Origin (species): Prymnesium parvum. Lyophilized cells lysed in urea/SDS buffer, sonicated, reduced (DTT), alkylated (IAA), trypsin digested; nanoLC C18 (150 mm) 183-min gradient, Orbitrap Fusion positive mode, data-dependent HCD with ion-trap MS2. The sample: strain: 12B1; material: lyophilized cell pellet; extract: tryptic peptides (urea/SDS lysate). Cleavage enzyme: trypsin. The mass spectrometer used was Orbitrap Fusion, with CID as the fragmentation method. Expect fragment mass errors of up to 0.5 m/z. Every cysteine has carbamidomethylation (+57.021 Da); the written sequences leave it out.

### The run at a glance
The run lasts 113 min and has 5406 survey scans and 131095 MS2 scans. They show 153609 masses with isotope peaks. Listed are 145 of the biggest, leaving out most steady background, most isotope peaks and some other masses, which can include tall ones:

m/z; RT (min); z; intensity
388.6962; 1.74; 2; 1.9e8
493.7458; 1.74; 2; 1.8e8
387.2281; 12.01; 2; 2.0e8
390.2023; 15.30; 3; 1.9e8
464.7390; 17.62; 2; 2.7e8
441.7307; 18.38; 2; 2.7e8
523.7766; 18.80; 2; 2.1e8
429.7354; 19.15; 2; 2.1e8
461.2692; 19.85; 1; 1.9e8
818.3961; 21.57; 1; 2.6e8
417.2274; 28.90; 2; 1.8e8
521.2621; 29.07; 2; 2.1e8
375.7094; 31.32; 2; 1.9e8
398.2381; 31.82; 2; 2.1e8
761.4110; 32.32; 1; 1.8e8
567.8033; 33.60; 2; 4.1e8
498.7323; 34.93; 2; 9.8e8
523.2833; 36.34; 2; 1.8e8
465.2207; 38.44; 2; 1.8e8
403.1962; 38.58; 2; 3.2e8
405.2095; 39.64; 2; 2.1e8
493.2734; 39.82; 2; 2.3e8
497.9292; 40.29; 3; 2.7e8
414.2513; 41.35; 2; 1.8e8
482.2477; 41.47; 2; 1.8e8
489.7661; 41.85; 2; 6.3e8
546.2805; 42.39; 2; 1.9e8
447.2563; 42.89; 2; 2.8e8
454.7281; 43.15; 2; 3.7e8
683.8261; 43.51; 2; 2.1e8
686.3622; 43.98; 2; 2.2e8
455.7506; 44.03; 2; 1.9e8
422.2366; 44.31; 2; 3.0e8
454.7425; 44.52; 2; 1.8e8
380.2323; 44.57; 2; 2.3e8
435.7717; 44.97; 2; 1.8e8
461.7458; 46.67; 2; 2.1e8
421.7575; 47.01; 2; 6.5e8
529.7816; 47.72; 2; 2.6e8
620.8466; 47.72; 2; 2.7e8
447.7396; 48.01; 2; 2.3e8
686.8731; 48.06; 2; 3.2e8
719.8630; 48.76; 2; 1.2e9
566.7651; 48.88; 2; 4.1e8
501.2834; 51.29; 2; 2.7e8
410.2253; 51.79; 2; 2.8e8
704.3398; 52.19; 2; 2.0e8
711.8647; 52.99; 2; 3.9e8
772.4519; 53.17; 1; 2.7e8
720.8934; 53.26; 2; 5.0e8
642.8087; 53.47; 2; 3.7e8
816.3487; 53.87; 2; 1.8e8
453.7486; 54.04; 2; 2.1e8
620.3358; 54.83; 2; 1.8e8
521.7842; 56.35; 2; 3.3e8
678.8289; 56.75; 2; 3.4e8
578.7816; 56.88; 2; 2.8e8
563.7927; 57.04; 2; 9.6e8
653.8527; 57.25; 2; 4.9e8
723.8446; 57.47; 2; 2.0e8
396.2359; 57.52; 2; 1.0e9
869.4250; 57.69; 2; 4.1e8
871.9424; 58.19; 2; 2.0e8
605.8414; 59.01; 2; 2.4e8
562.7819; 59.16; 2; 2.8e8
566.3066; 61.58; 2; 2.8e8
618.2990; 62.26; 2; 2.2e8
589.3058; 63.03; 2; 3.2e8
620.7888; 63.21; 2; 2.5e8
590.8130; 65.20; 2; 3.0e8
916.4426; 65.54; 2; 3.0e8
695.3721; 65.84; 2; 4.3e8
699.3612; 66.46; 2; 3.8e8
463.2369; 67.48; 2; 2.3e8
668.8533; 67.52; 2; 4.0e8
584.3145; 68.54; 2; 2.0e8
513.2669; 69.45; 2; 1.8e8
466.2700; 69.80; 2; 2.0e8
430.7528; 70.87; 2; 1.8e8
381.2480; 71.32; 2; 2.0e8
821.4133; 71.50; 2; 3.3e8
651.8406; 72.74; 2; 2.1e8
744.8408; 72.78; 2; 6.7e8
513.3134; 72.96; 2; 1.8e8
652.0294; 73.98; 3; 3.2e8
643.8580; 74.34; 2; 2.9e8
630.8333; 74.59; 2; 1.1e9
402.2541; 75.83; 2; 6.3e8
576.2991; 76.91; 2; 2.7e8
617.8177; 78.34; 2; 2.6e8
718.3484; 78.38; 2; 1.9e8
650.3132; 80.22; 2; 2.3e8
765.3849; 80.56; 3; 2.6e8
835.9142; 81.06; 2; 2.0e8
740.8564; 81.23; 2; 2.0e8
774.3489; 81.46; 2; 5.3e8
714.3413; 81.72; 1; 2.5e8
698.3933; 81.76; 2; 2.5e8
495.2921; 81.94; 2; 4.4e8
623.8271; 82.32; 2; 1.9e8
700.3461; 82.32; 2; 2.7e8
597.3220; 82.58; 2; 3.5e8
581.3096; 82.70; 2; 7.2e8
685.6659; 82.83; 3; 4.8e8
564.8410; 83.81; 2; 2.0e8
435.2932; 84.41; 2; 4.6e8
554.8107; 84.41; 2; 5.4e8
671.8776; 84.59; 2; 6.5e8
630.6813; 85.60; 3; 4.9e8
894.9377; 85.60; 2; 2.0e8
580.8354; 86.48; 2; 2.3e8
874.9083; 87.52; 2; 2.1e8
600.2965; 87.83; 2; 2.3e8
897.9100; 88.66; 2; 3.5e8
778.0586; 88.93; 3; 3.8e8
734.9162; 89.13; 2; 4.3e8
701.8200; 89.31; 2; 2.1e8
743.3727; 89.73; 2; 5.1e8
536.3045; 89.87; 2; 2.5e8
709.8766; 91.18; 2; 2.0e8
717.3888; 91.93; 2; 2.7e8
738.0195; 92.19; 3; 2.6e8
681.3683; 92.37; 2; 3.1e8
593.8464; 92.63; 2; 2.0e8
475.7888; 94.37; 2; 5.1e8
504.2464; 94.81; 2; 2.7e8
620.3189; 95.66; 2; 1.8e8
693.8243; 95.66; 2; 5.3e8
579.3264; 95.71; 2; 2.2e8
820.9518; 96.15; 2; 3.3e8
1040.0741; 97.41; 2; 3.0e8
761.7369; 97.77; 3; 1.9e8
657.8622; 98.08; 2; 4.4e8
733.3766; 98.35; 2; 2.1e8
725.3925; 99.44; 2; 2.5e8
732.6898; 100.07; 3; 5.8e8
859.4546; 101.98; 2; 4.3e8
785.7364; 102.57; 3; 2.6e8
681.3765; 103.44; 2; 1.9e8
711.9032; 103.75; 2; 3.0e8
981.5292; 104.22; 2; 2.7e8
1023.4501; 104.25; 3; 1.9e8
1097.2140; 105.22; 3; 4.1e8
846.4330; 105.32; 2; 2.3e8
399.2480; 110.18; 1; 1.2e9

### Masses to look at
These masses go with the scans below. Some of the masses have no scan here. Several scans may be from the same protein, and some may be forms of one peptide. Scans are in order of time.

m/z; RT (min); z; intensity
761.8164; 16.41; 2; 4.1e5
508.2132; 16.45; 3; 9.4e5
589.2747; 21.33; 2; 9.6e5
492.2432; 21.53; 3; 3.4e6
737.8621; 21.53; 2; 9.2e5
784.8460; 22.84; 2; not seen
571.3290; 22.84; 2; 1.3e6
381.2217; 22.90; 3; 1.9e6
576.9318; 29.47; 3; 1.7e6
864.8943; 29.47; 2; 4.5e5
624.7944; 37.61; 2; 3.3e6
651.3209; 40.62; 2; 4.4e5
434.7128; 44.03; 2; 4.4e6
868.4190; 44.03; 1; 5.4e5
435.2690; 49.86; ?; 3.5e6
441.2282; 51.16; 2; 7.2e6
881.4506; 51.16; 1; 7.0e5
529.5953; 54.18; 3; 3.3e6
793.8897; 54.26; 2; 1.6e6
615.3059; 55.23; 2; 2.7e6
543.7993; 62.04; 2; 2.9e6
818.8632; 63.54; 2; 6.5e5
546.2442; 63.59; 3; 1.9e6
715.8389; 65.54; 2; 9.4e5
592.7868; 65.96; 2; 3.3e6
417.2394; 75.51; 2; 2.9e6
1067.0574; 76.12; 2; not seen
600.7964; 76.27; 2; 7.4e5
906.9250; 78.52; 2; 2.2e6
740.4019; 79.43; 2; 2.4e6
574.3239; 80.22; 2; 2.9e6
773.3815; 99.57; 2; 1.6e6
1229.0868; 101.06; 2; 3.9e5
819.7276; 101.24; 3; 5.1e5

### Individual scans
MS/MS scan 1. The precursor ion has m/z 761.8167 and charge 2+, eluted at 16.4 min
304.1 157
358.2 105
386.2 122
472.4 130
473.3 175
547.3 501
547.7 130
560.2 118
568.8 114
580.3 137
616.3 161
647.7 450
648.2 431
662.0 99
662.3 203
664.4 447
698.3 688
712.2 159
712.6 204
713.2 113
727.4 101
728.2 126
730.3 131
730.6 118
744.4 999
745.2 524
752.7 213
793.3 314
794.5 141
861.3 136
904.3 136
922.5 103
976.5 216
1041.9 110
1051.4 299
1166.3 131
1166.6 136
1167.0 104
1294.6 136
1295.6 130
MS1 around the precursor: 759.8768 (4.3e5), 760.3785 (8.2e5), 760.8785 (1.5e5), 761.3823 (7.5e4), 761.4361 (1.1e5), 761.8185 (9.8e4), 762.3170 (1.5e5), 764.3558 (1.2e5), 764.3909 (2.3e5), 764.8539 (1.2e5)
Possible identities:
1. VEKDEEMDNEER (firm)
From: EF-hand domain-containing protein (AB1Y20_010762, A0AB34ISF1)
Explained peaks: 304.1 y2; 547.3 y4; 662.3 y5; 793.3 y6; 1051.4 y8; 1166.3 y9; 1294.6 y10; 647.7 y10(2+); 472.4 b4; 730.3 b6; 861.3 b7; 976.5 b8; 904.3 y7-H2O; 752.7 precursor-H2O(2+); 794.5 y6+i; 1295.6 y10+i

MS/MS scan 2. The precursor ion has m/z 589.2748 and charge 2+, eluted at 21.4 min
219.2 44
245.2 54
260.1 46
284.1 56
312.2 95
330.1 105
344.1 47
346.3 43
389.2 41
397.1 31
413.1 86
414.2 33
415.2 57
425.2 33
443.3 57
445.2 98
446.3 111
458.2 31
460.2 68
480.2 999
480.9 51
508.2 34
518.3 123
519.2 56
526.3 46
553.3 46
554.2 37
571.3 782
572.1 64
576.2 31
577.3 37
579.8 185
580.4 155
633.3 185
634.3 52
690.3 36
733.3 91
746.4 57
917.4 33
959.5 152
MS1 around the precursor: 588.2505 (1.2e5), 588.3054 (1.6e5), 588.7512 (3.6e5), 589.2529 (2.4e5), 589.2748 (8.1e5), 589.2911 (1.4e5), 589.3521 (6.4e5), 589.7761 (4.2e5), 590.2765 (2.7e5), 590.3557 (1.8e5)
Possible identities:
1. FAPESSNPSNK (good)
From: L-ascorbate peroxidase (AB1Y20_022242, A0AB34JI96)
Explained peaks: 959.5 y9; 480.2 y9(2+); 219.2 b2; 917.4 b9; 330.1 y3-H2O; 445.2 b4 or y4; 733.3 y7 or b7; 580.4 precursor-H2O(2+)

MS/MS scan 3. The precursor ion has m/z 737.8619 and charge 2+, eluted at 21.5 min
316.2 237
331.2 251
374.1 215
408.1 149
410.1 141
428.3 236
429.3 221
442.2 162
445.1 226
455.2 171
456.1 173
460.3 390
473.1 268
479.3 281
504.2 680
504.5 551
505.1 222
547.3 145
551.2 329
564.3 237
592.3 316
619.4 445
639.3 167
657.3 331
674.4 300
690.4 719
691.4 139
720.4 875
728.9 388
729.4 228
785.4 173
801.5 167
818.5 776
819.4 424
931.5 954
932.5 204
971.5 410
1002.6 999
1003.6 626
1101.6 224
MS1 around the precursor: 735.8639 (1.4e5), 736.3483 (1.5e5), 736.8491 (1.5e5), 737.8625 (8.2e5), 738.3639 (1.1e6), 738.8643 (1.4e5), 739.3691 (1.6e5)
Possible identities:
1. GSNDVALQADGSGKR (firm)
From: Uncharacterized protein (AB1Y20_013014, A0AB34IN34)
Explained peaks: 504.2 y5; 619.4 y6; 690.4 y7; 818.5 y8; 931.5 y9; 1002.6 y10; 1101.6 y11; 551.2 y11(2+); 374.1 b4; 473.1 b5; 657.3 b7; 785.4 b8; 971.5 b10; 801.5 y8-NH3; 455.2 b5-H2O; 456.1 b5-NH3; 639.3 b7-H2O; 445.1 a5; 728.9 precursor-H2O(2+); 691.4 y7+i; 819.4 y8+i; 932.5 y9+i; 1003.6 y10+i

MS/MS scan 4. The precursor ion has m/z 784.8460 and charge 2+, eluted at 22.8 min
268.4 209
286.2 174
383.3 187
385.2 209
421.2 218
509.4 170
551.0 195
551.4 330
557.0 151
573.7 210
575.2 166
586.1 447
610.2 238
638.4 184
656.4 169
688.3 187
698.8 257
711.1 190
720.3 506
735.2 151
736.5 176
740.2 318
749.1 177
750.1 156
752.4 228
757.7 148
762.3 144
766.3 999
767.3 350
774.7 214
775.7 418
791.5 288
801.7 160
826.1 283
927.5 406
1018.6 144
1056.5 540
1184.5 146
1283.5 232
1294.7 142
Possible identities:
1. VADVQETM(ox)QEM(ox)QK (firm)
From: Charged multivesicular body protein 3 (AB1Y20_006255, A0AB34J2R1)
Explained peaks: 551.4 y4; 826.1 y6; 927.5 y7; 1056.5 y8; 1184.5 y9; 1283.5 y10; 735.2 y12(2+); 286.2 b3; 385.2 b4; 1018.6 b9; 1294.7 b11; 775.7 precursor-H2O(2+)

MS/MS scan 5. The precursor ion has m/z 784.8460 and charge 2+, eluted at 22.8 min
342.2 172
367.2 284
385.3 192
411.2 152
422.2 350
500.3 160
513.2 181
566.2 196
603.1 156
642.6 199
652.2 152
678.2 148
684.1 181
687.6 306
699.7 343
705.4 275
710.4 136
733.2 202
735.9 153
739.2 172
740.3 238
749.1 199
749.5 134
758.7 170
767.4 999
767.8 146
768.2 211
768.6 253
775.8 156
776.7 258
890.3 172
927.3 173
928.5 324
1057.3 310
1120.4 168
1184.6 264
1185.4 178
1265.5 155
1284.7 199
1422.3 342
The same precursor as scan 4 and at about the same time. Recurring here: that scan's b4, y7 and y9.
Possible identities:
1. VADVQETM(ox)QEM(ox)QK (firm)
From: Charged multivesicular body protein 3 (AB1Y20_006255, A0AB34J2R1)
Explained peaks: 422.2 y3; 927.3 y7; 1184.6 y9; 699.7 y11(2+); 385.3 b4; 513.2 b5; 890.3 b8; 367.2 b4-H2O; 642.6 y10(2+) or b6; 775.8 precursor-H2O(2+); 776.7 precursor-NH3(2+); 1185.4 y9+i

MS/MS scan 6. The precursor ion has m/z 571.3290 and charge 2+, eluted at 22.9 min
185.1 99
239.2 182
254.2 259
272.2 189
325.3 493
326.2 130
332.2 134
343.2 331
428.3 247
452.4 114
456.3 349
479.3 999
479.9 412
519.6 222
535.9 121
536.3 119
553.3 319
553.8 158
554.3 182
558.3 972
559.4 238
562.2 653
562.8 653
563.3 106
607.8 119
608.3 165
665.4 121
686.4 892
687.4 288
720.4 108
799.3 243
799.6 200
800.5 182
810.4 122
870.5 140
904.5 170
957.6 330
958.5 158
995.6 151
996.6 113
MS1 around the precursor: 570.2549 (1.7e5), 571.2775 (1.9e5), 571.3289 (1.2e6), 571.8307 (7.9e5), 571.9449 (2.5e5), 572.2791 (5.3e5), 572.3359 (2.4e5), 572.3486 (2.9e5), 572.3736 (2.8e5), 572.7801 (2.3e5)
Possible identities:
1. ALSAIKPENAK (firm)
From: Uncharacterized protein (AB1Y20_005434, A0AB34J694)
Explained peaks: 332.2 y3; 558.3 y5; 686.4 y6; 870.5 y8; 957.6 y9; 479.3 y9(2+); 535.9 y10(2+); 185.1 b2; 272.2 b3; 343.2 b4; 456.3 b5; 810.4 b8; 995.6 b10; 254.2 b3-H2O; 325.3 b4-H2O; 428.3 a5; 562.2 precursor-H2O(2+); 559.4 y5+i; 687.4 y6+i; 958.5 y9+i; 996.6 b10+i

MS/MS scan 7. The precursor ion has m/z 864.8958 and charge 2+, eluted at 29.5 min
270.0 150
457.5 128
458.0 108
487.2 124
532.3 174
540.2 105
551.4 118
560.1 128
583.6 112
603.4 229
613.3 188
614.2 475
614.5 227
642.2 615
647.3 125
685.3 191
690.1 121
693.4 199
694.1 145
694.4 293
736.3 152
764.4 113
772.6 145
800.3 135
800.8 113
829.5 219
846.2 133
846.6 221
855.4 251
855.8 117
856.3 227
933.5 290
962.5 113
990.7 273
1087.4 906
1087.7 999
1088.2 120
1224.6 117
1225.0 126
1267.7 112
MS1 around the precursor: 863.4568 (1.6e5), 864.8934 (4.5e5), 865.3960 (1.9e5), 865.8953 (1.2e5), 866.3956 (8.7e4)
Possible identities:
1. ALCCHPGATNSGLQSR (firm)
From: Protochlorophyllide reductase (AB1Y20_000445, A0AB34K4W9)
Explained peaks: 560.1 y5; 647.3 y6; 933.5 y9; 990.7 y10; 1087.7 y11; 1224.6 y12; 829.5 y15(2+); 642.2 b5; 487.2 b4-H2O; 614.2 a5 or b12(2+); 855.8 precursor-H2O(2+)

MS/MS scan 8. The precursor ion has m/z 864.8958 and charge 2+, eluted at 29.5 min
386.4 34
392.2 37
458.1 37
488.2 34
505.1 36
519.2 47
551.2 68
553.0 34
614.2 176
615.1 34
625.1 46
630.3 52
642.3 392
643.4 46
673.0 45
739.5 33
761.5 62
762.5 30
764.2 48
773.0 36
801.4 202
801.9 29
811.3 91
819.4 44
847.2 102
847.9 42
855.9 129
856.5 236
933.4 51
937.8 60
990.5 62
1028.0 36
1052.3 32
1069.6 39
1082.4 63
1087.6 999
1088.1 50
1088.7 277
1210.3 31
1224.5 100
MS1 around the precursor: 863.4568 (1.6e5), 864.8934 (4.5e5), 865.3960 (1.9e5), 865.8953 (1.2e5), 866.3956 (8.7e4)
The same precursor as scan 7 and at about the same time. Recurring here: that scan's b5, y9, y10, y11 and y12.
Possible identities:
1. ALCCHPGATNSGLQSR (firm)
From: Protochlorophyllide reductase (AB1Y20_000445, A0AB34K4W9)
Explained peaks: 761.5 y7; 933.4 y9; 990.5 y10; 1087.6 y11; 1224.5 y12; 773.0 y14(2+); 505.1 b4; 642.3 b5; 1082.4 b10; 630.3 y6-NH3; 1069.6 y11-H2O; 614.2 a5; 855.9 precursor-H2O(2+); 643.4 b5+i; 762.5 y7+i

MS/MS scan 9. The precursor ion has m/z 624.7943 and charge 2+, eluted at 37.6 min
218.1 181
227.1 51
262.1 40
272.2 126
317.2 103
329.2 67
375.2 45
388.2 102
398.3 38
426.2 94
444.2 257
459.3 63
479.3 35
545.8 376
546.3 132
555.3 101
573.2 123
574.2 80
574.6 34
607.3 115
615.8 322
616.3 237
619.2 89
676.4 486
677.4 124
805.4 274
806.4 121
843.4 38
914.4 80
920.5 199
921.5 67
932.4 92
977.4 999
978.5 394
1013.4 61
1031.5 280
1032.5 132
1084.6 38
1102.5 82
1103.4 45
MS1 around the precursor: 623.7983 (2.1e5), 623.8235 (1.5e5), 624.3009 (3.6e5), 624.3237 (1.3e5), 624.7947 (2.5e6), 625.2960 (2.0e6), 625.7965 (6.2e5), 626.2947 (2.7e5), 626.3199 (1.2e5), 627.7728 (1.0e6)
Possible identities:
1. TGIGDEGCAAVAK (firm)
From: Uncharacterized protein (AB1Y20_005434, A0AB34J694)
Explained peaks: 218.1 y2; 317.2 y3; 388.2 y4; 459.3 y5; 619.2 y6; 676.4 y7; 805.4 y8; 920.5 y9; 977.4 y10; 545.8 y11(2+); 272.2 b3; 329.2 b4; 444.2 b5; 573.2 b6; 932.4 b10; 1031.5 b11; 1102.5 b12; 426.2 b5-H2O; 555.3 b6-H2O; 843.4 b9-H2O; 914.4 b10-H2O; 1013.4 b11-H2O; 1084.6 b12-H2O; 615.8 precursor-H2O(2+); 677.4 y7+i; 806.4 y8+i; 921.5 y9+i; 978.5 y10+i; 1032.5 b11+i; 1103.4 b12+i

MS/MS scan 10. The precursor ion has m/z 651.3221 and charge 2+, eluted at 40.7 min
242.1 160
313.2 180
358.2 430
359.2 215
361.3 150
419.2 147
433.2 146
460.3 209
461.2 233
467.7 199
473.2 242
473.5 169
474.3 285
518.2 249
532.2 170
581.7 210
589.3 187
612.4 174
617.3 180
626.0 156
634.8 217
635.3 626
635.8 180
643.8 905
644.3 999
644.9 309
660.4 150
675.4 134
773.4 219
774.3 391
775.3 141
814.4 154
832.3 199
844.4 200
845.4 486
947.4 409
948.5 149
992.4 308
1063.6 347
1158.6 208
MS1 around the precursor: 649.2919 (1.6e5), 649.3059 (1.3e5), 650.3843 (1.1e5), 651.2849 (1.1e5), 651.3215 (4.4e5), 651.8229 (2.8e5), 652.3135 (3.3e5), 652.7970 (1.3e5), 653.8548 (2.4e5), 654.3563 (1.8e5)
Possible identities: unknown

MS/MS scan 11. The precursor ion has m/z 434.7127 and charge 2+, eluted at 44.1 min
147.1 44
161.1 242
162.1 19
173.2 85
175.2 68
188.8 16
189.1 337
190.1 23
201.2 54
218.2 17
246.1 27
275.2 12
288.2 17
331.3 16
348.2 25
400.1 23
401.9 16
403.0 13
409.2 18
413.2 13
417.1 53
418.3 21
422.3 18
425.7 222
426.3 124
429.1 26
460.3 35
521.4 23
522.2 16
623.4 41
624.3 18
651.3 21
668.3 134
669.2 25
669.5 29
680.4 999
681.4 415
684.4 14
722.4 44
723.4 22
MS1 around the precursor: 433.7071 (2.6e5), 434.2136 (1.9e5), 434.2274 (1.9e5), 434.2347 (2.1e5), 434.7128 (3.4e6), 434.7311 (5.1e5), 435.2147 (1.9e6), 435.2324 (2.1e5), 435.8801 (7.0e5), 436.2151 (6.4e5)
Possible identities:
1. GMGYELAK (firm)
From: Protochlorophyllide reductase (AB1Y20_000445, A0AB34K4W9)
Explained peaks: 147.1 y1; 331.3 y3; 460.3 y4; 623.4 y5; 680.4 y6; 189.1 b2; 246.1 b3; 409.2 b4; 651.3 b6; 722.4 b7; 201.2 y2-NH3; 161.1 a2; 425.7 precursor-H2O(2+); 624.3 y5+i; 681.4 y6+i; 723.4 b7+i

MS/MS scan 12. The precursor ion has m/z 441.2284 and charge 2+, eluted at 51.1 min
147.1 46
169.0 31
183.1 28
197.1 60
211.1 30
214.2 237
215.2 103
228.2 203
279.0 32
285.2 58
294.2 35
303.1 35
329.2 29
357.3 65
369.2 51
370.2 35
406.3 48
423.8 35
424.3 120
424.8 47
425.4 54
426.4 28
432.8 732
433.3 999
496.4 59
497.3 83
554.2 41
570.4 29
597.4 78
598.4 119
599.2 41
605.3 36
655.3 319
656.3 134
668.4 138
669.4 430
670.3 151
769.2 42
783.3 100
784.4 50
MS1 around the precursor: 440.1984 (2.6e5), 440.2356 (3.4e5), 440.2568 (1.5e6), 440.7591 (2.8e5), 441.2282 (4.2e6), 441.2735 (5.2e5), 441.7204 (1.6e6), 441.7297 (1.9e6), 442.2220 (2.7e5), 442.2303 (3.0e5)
Possible identities:
1. VNATAMFK (firm)
From: EF-hand domain-containing protein (AB1Y20_017404, A0AB34JP99)
Explained peaks: 147.1 y1; 294.2 y2; 496.4 y4; 597.4 y5; 668.4 y6; 214.2 b2; 285.2 b3; 197.1 b2-NH3; 369.2 b4-NH3; 570.4 b6-H2O

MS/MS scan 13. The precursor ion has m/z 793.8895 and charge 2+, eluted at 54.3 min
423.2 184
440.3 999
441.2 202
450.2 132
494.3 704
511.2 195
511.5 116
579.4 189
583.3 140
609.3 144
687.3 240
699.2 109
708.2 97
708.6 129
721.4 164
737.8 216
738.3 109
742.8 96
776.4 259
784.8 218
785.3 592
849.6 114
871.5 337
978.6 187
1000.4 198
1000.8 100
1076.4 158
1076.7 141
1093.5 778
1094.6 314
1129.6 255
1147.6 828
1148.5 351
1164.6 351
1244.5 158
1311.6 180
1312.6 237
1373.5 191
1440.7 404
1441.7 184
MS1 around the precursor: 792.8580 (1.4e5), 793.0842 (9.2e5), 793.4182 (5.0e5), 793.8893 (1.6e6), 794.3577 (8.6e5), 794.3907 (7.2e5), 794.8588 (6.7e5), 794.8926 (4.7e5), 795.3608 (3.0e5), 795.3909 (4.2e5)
Possible identities:
1. RAPDAPLQEDAFEK (firm)
From: Protochlorophyllide reductase (AB1Y20_000445, A0AB34K4W9)
Explained peaks: 494.3 y4; 609.3 y5; 738.3 y6; 1147.6 y10; 440.3 b4; 511.2 b5; 721.4 b7; 849.6 b8; 978.6 b9; 1093.5 b10; 1164.6 b11; 1311.6 b12; 1440.7 b13; 1129.6 y10-H2O; 1244.5 y11-H2O; 423.2 y3 or b4-NH3; 785.3 precursor-H2O(2+); 441.2 b4+i; 1094.6 b10+i; 1148.5 y10+i; 1441.7 b13+i

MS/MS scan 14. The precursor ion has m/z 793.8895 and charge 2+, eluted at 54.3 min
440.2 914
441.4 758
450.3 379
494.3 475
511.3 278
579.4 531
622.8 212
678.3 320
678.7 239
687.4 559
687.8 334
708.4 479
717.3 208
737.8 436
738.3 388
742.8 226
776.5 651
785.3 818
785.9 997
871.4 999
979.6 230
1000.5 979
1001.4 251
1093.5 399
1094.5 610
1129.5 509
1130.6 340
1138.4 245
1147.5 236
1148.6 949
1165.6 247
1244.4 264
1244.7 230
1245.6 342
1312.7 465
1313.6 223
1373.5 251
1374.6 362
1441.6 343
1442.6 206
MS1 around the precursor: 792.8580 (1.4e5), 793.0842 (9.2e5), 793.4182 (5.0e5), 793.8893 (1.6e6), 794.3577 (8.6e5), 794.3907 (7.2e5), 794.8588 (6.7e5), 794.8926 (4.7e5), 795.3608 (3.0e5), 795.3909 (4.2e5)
The same precursor as scan 13 and at about the same time. The peaks in common include that scan's b4, b5, b10, y4, y6 and y10.
Possible identities:
1. RAPDAPLQEDAFEK (good)
From: Protochlorophyllide reductase (AB1Y20_000445, A0AB34K4W9)
Explained peaks: 494.3 y4; 738.3 y6; 979.6 y8; 1147.5 y10; 440.2 b4; 511.3 b5; 1093.5 b10; 1244.7 y11-H2O; 622.8 y11-H2O(2+); 785.3 precursor-H2O(2+)

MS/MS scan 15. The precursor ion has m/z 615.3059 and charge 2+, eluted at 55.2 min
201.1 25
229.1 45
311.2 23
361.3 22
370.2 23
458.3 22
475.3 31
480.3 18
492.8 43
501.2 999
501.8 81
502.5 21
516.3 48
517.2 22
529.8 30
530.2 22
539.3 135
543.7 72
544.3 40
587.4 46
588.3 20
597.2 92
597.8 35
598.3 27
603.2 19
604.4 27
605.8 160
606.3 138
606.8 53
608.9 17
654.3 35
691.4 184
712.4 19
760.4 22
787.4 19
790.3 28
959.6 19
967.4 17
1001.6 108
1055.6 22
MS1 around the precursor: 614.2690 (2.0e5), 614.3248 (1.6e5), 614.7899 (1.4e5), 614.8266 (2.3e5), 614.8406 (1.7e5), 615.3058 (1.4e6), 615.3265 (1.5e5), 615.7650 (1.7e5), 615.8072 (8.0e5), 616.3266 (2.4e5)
Possible identities: no reliable match

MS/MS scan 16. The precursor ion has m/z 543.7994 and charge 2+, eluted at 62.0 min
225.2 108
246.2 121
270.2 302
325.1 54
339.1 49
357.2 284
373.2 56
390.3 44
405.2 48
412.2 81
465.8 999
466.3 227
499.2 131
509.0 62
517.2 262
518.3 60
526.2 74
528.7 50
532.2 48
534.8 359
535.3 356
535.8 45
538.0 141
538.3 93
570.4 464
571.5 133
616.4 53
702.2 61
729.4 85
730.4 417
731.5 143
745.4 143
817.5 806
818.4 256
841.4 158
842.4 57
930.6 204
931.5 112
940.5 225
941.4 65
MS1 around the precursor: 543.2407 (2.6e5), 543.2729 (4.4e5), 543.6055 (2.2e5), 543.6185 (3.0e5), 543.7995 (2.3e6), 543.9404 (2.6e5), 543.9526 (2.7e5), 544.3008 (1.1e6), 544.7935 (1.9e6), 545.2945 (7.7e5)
Possible identities:
1. GVLSCPNLVK (firm)
From: Uncharacterized protein (AB1Y20_005434, A0AB34J694)
Explained peaks: 246.2 y2; 570.4 y5; 730.4 y6; 817.5 y7; 930.6 y8; 465.8 y8(2+); 270.2 b3; 357.2 b4; 517.2 b5; 841.4 b8; 940.5 b9; 339.1 b4-H2O; 499.2 b5-H2O; 534.8 precursor-H2O(2+); 518.3 b5+i; 571.5 y5+i; 731.5 y6+i; 818.4 y7+i; 842.4 b8+i; 931.5 y8+i; 941.4 b9+i

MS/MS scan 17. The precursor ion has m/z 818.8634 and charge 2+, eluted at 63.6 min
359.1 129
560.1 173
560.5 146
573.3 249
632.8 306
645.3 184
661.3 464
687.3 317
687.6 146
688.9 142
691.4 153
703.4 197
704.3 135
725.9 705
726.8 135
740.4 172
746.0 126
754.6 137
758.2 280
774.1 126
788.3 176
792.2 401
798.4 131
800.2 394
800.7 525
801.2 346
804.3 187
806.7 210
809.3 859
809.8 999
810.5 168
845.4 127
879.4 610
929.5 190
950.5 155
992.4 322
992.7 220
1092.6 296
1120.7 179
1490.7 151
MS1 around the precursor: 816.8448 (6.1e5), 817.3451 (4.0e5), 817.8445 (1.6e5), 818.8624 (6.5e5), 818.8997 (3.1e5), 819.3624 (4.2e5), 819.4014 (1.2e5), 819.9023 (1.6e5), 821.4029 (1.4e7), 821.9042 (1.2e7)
Possible identities:
1. ADADGSGALSMTEFHK (firm)
From: EF-hand domain-containing protein (AB1Y20_010762, A0AB34ISF1)
Explained peaks: 560.1 y4; 661.3 y5; 792.2 y6; 879.4 y7; 992.4 y8; 1120.7 y10; 632.8 y12(2+); 725.9 y14(2+); 645.3 b8; 758.2 b9; 845.4 b10; 1490.7 b15; 746.0 b15(2+); 740.4 b9-H2O; 809.8 precursor-H2O(2+)

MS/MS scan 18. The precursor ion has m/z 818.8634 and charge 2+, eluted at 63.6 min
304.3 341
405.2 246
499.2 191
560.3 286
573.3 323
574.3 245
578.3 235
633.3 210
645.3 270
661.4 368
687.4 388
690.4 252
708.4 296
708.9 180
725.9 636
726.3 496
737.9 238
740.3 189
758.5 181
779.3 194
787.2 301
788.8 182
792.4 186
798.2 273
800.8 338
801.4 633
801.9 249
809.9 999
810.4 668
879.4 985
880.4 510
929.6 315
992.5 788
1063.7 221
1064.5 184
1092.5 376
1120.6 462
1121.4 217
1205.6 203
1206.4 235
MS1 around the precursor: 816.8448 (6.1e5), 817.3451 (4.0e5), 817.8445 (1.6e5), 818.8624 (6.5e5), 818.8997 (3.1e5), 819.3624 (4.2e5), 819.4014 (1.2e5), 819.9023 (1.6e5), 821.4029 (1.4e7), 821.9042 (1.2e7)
Same precursor as scan 17 and at about the same time. Recurring here: that scan's y4, y5, y6, y7, y8, y10, y12(2+) and y14(2+).
Possible identities:
1. ADADGSGALSMTEFHK (firm)
From: EF-hand domain-containing protein (AB1Y20_010762, A0AB34ISF1)
Explained peaks: 560.3 y4; 661.4 y5; 792.4 y6; 879.4 y7; 992.5 y8; 1063.7 y9; 1120.6 y10; 633.3 y12(2+); 690.4 y13(2+); 725.9 y14(2+); 574.3 b7; 645.3 b8; 1206.4 b13; 499.2 b6-H2O; 740.3 b9-H2O; 809.9 precursor-H2O(2+); 880.4 y7+i; 1121.4 y10+i

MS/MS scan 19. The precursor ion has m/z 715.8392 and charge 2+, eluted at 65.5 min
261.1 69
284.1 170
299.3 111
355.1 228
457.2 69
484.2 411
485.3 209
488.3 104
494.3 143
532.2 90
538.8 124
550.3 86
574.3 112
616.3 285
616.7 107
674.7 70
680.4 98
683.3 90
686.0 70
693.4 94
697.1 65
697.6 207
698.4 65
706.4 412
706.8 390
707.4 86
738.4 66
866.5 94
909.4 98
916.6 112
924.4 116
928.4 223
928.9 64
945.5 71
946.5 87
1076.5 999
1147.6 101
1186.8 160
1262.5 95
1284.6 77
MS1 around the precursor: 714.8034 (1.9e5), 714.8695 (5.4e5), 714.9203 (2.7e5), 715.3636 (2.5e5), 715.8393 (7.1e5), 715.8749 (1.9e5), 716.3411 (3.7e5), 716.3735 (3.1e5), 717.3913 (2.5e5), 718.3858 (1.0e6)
Against scan 13, the neutral mass is about 156.10 Da lighter. Shared peaks include that scan's y4, y6 and y10. Shifted by that mass: that scan's b4 to 284.1 (b3 here), b5 to 355.1 (b4 here), b8 to 693.4 (b7 here), b13 to 1284.6 (b12 here).
Possible identities:
1. APDAPLQEDAFEK (firm)
From: Protochlorophyllide reductase (AB1Y20_000445, A0AB34K4W9)
Explained peaks: 494.3 y4; 738.4 y6; 866.5 y7; 1076.5 y9; 538.8 y9(2+); 1147.6 y10; 574.3 y10(2+); 1262.5 y11; 680.4 y12(2+); 284.1 b3; 355.1 b4; 693.4 b7; 1284.6 b12; 909.4 a9; 706.4 precursor-H2O(2+)

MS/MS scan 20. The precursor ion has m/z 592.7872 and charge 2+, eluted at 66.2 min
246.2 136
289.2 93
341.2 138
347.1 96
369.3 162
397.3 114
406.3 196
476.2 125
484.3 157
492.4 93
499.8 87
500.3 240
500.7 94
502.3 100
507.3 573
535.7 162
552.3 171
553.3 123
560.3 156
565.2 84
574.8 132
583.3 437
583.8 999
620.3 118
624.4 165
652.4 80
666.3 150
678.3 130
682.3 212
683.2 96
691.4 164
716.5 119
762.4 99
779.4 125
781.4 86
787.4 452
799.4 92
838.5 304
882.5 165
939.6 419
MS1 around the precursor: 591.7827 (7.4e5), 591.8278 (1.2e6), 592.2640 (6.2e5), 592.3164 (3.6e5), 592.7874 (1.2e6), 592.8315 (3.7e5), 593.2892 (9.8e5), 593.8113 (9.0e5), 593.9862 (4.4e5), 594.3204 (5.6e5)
Possible identities:
1. NMTFAITGSSR (firm)
From: Protochlorophyllide reductase (AB1Y20_000445, A0AB34K4W9)
Explained peaks: 406.3 y4; 507.3 y5; 620.3 y6; 691.4 y7; 838.5 y8; 939.6 y9; 246.2 b2; 347.1 b3; 565.2 b5; 678.3 b6; 779.4 b7; 476.2 b4-H2O; 762.4 b7-NH3; 583.8 precursor-H2O(2+)

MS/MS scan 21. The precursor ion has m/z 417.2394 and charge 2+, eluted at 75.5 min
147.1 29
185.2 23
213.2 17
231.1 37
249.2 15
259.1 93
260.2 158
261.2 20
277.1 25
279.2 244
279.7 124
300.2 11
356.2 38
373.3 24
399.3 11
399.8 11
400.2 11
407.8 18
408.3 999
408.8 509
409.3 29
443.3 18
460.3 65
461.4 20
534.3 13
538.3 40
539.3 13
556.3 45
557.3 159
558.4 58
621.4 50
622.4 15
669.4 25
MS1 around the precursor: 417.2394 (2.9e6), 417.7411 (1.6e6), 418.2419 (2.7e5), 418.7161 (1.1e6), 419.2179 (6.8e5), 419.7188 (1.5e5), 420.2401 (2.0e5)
Possible identities:
1. EFPSILK (firm)
From: EF-hand domain-containing protein (AB1Y20_010762, A0AB34ISF1)
Explained peaks: 147.1 y1; 260.2 y2; 373.3 y3; 460.3 y4; 557.3 y5; 279.2 y5(2+); 277.1 b2; 259.1 b2-H2O; 556.3 b5-H2O; 669.4 b6-H2O; 408.3 precursor-H2O(2+); 461.4 y4+i; 558.4 y5+i

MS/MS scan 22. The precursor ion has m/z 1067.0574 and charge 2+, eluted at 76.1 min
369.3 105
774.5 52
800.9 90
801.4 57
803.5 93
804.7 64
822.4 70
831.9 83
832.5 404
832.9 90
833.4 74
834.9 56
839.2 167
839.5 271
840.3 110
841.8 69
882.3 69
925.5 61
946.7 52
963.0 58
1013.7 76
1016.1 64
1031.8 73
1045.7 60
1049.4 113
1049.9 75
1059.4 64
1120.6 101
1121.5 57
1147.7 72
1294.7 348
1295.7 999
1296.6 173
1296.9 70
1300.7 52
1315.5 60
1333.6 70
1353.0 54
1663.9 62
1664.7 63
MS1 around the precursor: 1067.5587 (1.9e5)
Possible identities: unidentified

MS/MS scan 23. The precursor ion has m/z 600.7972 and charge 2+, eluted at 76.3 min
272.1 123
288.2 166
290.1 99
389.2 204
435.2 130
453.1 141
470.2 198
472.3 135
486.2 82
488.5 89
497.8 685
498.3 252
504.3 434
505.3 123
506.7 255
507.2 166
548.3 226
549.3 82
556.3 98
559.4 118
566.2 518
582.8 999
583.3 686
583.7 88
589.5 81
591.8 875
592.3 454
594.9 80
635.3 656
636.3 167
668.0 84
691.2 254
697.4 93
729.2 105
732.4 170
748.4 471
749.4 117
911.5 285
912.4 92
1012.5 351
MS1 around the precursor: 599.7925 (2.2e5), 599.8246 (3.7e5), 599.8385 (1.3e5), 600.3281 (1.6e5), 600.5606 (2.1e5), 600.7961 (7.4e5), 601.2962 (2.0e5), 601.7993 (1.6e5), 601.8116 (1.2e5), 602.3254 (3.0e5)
Possible identities:
1. TSTYLMDTLR (firm)
From: CHK kinase-like domain-containing protein (AB1Y20_000481, A0AB34K5G2)
Explained peaks: 288.2 y2; 389.2 y3; 504.3 y4; 635.3 y5; 748.4 y6; 911.5 y7; 1012.5 y8; 506.7 y8(2+); 290.1 b3; 453.1 b4; 566.2 b5; 697.4 b6; 272.1 b3-H2O; 435.2 b4-H2O; 548.3 b5-H2O; 591.8 precursor-H2O(2+); 505.3 y4+i; 549.3 b5-H2O+i; 636.3 y5+i; 749.4 y6+i; 912.4 y7+i

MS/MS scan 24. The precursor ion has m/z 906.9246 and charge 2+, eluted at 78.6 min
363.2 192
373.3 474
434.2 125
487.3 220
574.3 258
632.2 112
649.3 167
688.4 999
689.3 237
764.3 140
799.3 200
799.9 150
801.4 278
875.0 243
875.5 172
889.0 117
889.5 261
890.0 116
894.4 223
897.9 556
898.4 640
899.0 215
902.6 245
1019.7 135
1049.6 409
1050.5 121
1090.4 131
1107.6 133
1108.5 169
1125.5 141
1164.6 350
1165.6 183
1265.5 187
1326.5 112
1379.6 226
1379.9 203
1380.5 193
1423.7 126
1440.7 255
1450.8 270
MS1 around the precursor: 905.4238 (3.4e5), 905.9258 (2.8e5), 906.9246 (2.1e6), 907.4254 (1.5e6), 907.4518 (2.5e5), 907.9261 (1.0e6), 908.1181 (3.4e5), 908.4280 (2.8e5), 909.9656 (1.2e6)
Possible identities:
1. NTFANTDFTINSNPTR (firm)
From: Uncharacterized protein (AB1Y20_013014, A0AB34IN34)
Explained peaks: 373.3 y3; 487.3 y4; 574.3 y5; 688.4 y6; 801.4 y7; 902.6 y8; 1049.6 y9; 1164.6 y10; 1379.6 y12; 1450.8 y13; 799.3 y14(2+); 363.2 b3; 434.2 b4; 649.3 b6; 764.3 b7; 1125.5 b10; 1326.5 b12; 1440.7 b13; 632.2 b6-NH3; 894.4 b8-NH3; 1107.6 b10-H2O; 1108.5 b10-NH3; 1423.7 b13-NH3; 898.4 precursor-H2O(2+); 689.3 y6+i; 1050.5 y9+i; 1165.6 y10+i

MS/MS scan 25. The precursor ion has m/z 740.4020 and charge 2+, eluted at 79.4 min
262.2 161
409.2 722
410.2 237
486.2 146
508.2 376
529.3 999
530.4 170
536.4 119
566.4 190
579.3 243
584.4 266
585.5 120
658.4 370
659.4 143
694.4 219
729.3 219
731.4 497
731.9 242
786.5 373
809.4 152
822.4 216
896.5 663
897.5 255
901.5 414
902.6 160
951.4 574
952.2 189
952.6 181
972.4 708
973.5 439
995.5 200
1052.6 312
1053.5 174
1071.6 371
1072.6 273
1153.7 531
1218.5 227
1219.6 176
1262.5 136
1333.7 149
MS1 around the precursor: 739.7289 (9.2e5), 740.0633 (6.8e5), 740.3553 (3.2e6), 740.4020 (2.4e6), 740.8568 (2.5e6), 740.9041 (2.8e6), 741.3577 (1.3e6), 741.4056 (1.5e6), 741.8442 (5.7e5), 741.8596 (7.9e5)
Possible identities:
1. LAAATGVSASDLYIK (firm)
From: Uncharacterized protein (AB1Y20_013014, A0AB34IN34)
Explained peaks: 536.4 y4; 809.4 y7; 896.5 y8; 995.5 y9; 1052.6 y10; 1153.7 y11; 584.4 b7; 1333.7 b14; 566.4 b7-H2O; 731.4 precursor-H2O(2+); 585.5 b7+i; 897.5 y8+i; 1053.5 y10+i

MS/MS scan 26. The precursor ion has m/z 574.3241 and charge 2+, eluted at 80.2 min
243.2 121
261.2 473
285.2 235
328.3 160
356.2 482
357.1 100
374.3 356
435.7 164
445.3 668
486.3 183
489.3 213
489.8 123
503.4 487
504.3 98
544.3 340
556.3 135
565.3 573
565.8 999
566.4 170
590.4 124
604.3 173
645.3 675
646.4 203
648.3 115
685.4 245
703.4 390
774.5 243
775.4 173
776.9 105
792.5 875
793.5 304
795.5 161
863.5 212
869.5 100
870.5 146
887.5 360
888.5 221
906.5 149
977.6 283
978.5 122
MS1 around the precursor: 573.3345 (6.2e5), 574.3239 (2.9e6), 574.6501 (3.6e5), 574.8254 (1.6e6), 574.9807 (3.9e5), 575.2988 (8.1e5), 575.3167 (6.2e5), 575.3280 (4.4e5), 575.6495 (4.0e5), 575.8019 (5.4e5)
Possible identities:
1. GLNAFTVAINK (firm)
From: Uncharacterized protein (AB1Y20_005434, A0AB34J694)
Explained peaks: 261.2 y2; 374.3 y3; 445.3 y4; 544.3 y5; 645.3 y6; 792.5 y7; 863.5 y8; 977.6 y9; 489.3 y9(2+); 285.2 b3; 356.2 b4; 503.4 b5; 604.3 b6; 703.4 b7; 887.5 b9; 243.2 y2-H2O; 486.3 b5-NH3; 685.4 b7-H2O; 869.5 b9-H2O; 870.5 b9-NH3; 328.3 a4; 774.5 b8 or y7-H2O; 565.3 precursor-H2O(2+); 357.1 b4+i; 504.3 b5+i; 646.4 y6+i; 793.5 y7+i; 888.5 b9+i; 978.5 y9+i

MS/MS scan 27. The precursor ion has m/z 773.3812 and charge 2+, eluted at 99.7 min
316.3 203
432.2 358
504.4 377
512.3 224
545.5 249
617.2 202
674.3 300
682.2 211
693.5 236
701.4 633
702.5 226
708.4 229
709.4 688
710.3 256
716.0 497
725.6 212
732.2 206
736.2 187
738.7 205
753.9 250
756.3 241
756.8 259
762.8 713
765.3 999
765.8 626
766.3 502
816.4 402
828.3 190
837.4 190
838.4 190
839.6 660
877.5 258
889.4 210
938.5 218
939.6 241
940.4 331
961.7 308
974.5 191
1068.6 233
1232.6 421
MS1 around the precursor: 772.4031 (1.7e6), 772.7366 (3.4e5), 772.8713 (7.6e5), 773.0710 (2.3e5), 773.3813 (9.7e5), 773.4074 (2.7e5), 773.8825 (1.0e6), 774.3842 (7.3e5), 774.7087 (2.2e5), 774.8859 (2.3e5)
Possible identities:
1. ALMYETEPVFFAK (good)
From: Autophagy-related protein 9 (AB1Y20_001458, A0AB34KAX9)
Explained peaks: 512.3 y4; 708.4 y6; 837.4 y7; 938.5 y8; 316.3 b3; 709.4 b6; 765.3 precursor-NH3(2+); 710.3 b6+i

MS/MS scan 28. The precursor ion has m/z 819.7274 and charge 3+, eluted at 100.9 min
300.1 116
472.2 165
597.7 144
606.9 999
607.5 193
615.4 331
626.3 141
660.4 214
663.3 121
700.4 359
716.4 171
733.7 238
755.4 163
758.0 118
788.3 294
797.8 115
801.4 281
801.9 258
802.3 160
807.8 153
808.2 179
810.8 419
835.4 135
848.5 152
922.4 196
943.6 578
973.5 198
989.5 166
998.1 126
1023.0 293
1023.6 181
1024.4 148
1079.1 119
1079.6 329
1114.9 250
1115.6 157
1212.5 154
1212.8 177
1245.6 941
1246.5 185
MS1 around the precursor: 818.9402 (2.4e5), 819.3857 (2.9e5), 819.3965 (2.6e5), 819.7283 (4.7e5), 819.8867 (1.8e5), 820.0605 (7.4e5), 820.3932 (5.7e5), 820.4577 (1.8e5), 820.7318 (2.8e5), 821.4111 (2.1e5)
Possible identities:
1. SNCTPLDCPSIPATPGEPFVLGK (good)
From: Autophagy-related protein 9 (AB1Y20_001458, A0AB34KAX9)
Explained peaks: 660.4 y6; 943.6 y9; 1115.6 y11; 1212.8 y12; 606.9 y12(2+); 755.4 y15(2+); 998.1 y19(2+); 788.3 b7; 1245.6 b11; 758.0 b14(2+); 1246.5 b11+i

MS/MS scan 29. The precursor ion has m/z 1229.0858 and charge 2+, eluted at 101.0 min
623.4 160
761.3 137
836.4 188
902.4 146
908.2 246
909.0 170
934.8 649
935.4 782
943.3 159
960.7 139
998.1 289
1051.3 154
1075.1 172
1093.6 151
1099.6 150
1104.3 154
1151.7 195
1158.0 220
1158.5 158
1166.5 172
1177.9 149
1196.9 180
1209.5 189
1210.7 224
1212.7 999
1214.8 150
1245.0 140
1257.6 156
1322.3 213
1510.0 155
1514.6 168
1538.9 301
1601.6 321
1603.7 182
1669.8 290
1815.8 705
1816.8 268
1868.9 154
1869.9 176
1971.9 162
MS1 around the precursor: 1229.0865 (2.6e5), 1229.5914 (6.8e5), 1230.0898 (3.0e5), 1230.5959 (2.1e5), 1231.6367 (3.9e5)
Same neutral mass as scan 28, at another charge and at about the same time. Recurring here: scan 28's y9, y12 and y19(2+).
Possible identities:
1. SNCTPLDCPSIPATPGEPFVLGK (tentative)
From: Autophagy-related protein 9 (AB1Y20_001458, A0AB34KAX9), if the peptide is right
Explained peaks: 943.3 y9; 1212.7 y12; 1510.0 y15; 1669.8 y16; 998.1 y19(2+); 1514.6 b14; 1104.3 a10

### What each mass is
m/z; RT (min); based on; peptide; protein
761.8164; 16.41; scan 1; VEKDEEMDNEER; EF-hand domain-containing protein (A0AB34ISF1)
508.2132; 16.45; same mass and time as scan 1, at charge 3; VEKDEEMDNEER; EF-hand domain-containing protein (A0AB34ISF1)
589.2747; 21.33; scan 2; FAPESSNPSNK; L-ascorbate peroxidase (A0AB34JI96)
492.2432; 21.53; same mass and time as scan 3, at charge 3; GSNDVALQADGSGKR; Uncharacterized protein (A0AB34IN34)
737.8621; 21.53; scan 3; GSNDVALQADGSGKR; Uncharacterized protein (A0AB34IN34)
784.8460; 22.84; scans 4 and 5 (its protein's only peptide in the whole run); VADVQETM(ox)QEM(ox)QK; Charged multivesicular body protein 3 (A0AB34J2R1) (rests on one peptide)
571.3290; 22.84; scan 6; ALSAIKPENAK; Uncharacterized protein (A0AB34J694)
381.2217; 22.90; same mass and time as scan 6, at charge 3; ALSAIKPENAK; Uncharacterized protein (A0AB34J694)
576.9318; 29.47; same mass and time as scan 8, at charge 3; ALCCHPGATNSGLQSR; Protochlorophyllide reductase (A0AB34K4W9)
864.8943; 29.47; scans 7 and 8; ALCCHPGATNSGLQSR; Protochlorophyllide reductase (A0AB34K4W9)
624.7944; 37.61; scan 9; TGIGDEGCAAVAK; Uncharacterized protein (A0AB34J694)
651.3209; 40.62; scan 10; not assigned; -
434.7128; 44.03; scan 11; GMGYELAK; Protochlorophyllide reductase (A0AB34K4W9)
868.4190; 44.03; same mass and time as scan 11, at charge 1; GMGYELAK; Protochlorophyllide reductase (A0AB34K4W9)
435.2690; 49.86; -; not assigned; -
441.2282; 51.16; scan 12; VNATAMFK; EF-hand domain-containing protein (A0AB34JP99)
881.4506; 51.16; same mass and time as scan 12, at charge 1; VNATAMFK; EF-hand domain-containing protein (A0AB34JP99)
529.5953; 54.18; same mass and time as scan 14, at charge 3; RAPDAPLQEDAFEK; Protochlorophyllide reductase (A0AB34K4W9)
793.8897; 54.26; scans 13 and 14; RAPDAPLQEDAFEK; Protochlorophyllide reductase (A0AB34K4W9)
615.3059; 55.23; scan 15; not assigned; -
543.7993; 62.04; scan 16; GVLSCPNLVK; Uncharacterized protein (A0AB34J694)
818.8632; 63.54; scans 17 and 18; ADADGSGALSMTEFHK; EF-hand domain-containing protein (A0AB34ISF1)
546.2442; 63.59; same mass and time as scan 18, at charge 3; ADADGSGALSMTEFHK; EF-hand domain-containing protein (A0AB34ISF1)
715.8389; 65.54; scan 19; APDAPLQEDAFEK; Protochlorophyllide reductase (A0AB34K4W9)
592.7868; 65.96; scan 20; NMTFAITGSSR; Protochlorophyllide reductase (A0AB34K4W9)
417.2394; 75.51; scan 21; EFPSILK; EF-hand domain-containing protein (A0AB34ISF1)
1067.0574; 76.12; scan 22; not assigned; -
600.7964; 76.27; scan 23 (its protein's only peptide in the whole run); TSTYLMDTLR; CHK kinase-like domain-containing protein (A0AB34K5G2) (rests on one peptide)
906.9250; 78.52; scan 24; NTFANTDFTINSNPTR; Uncharacterized protein (A0AB34IN34)
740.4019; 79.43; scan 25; LAAATGVSASDLYIK; Uncharacterized protein (A0AB34IN34)
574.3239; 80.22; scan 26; GLNAFTVAINK; Uncharacterized protein (A0AB34J694)
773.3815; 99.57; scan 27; ALMYETEPVFFAK; Autophagy-related protein 9 (A0AB34KAX9)
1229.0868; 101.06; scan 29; SNCTPLDCPSIPATPGEPFVLGK (uncertain); Autophagy-related protein 9 (A0AB34KAX9), if the peptide is right
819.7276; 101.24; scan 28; SNCTPLDCPSIPATPGEPFVLGK; Autophagy-related protein 9 (A0AB34KAX9)

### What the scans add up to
- Scans 1, 17, 18 and 21: 3 peptides of EF-hand domain-containing protein (AB1Y20_010762, A0AB34ISF1). These scans cover residues 14-20, 143-154 and 184-199 of its 432 residues.
- Scans 3, 24 and 25: 3 peptides of Uncharacterized protein (AB1Y20_013014, A0AB34IN34). These scans cover residues 279-293, 625-640 and 964-978 of its 1117 residues.
- Scans 6, 9, 16 and 26: 4 peptides of Uncharacterized protein (AB1Y20_005434, A0AB34J694). These scans cover residues 103-113, 120-142 and 240-250 of its 333 residues.
- Scans 7, 8, 11, 13, 14, 19 and 20: 5 peptides of Protochlorophyllide reductase (AB1Y20_000445, A0AB34K4W9). These scans cover residues 49-67, 193-206 and 258-273 of its 358 residues.
- Scans 27 and 28: 2 peptides of Autophagy-related protein 9 (AB1Y20_001458, A0AB34KAX9). These scans cover residues 159-171 and 251-273 of its 523 residues. Scan 29 may belong here too.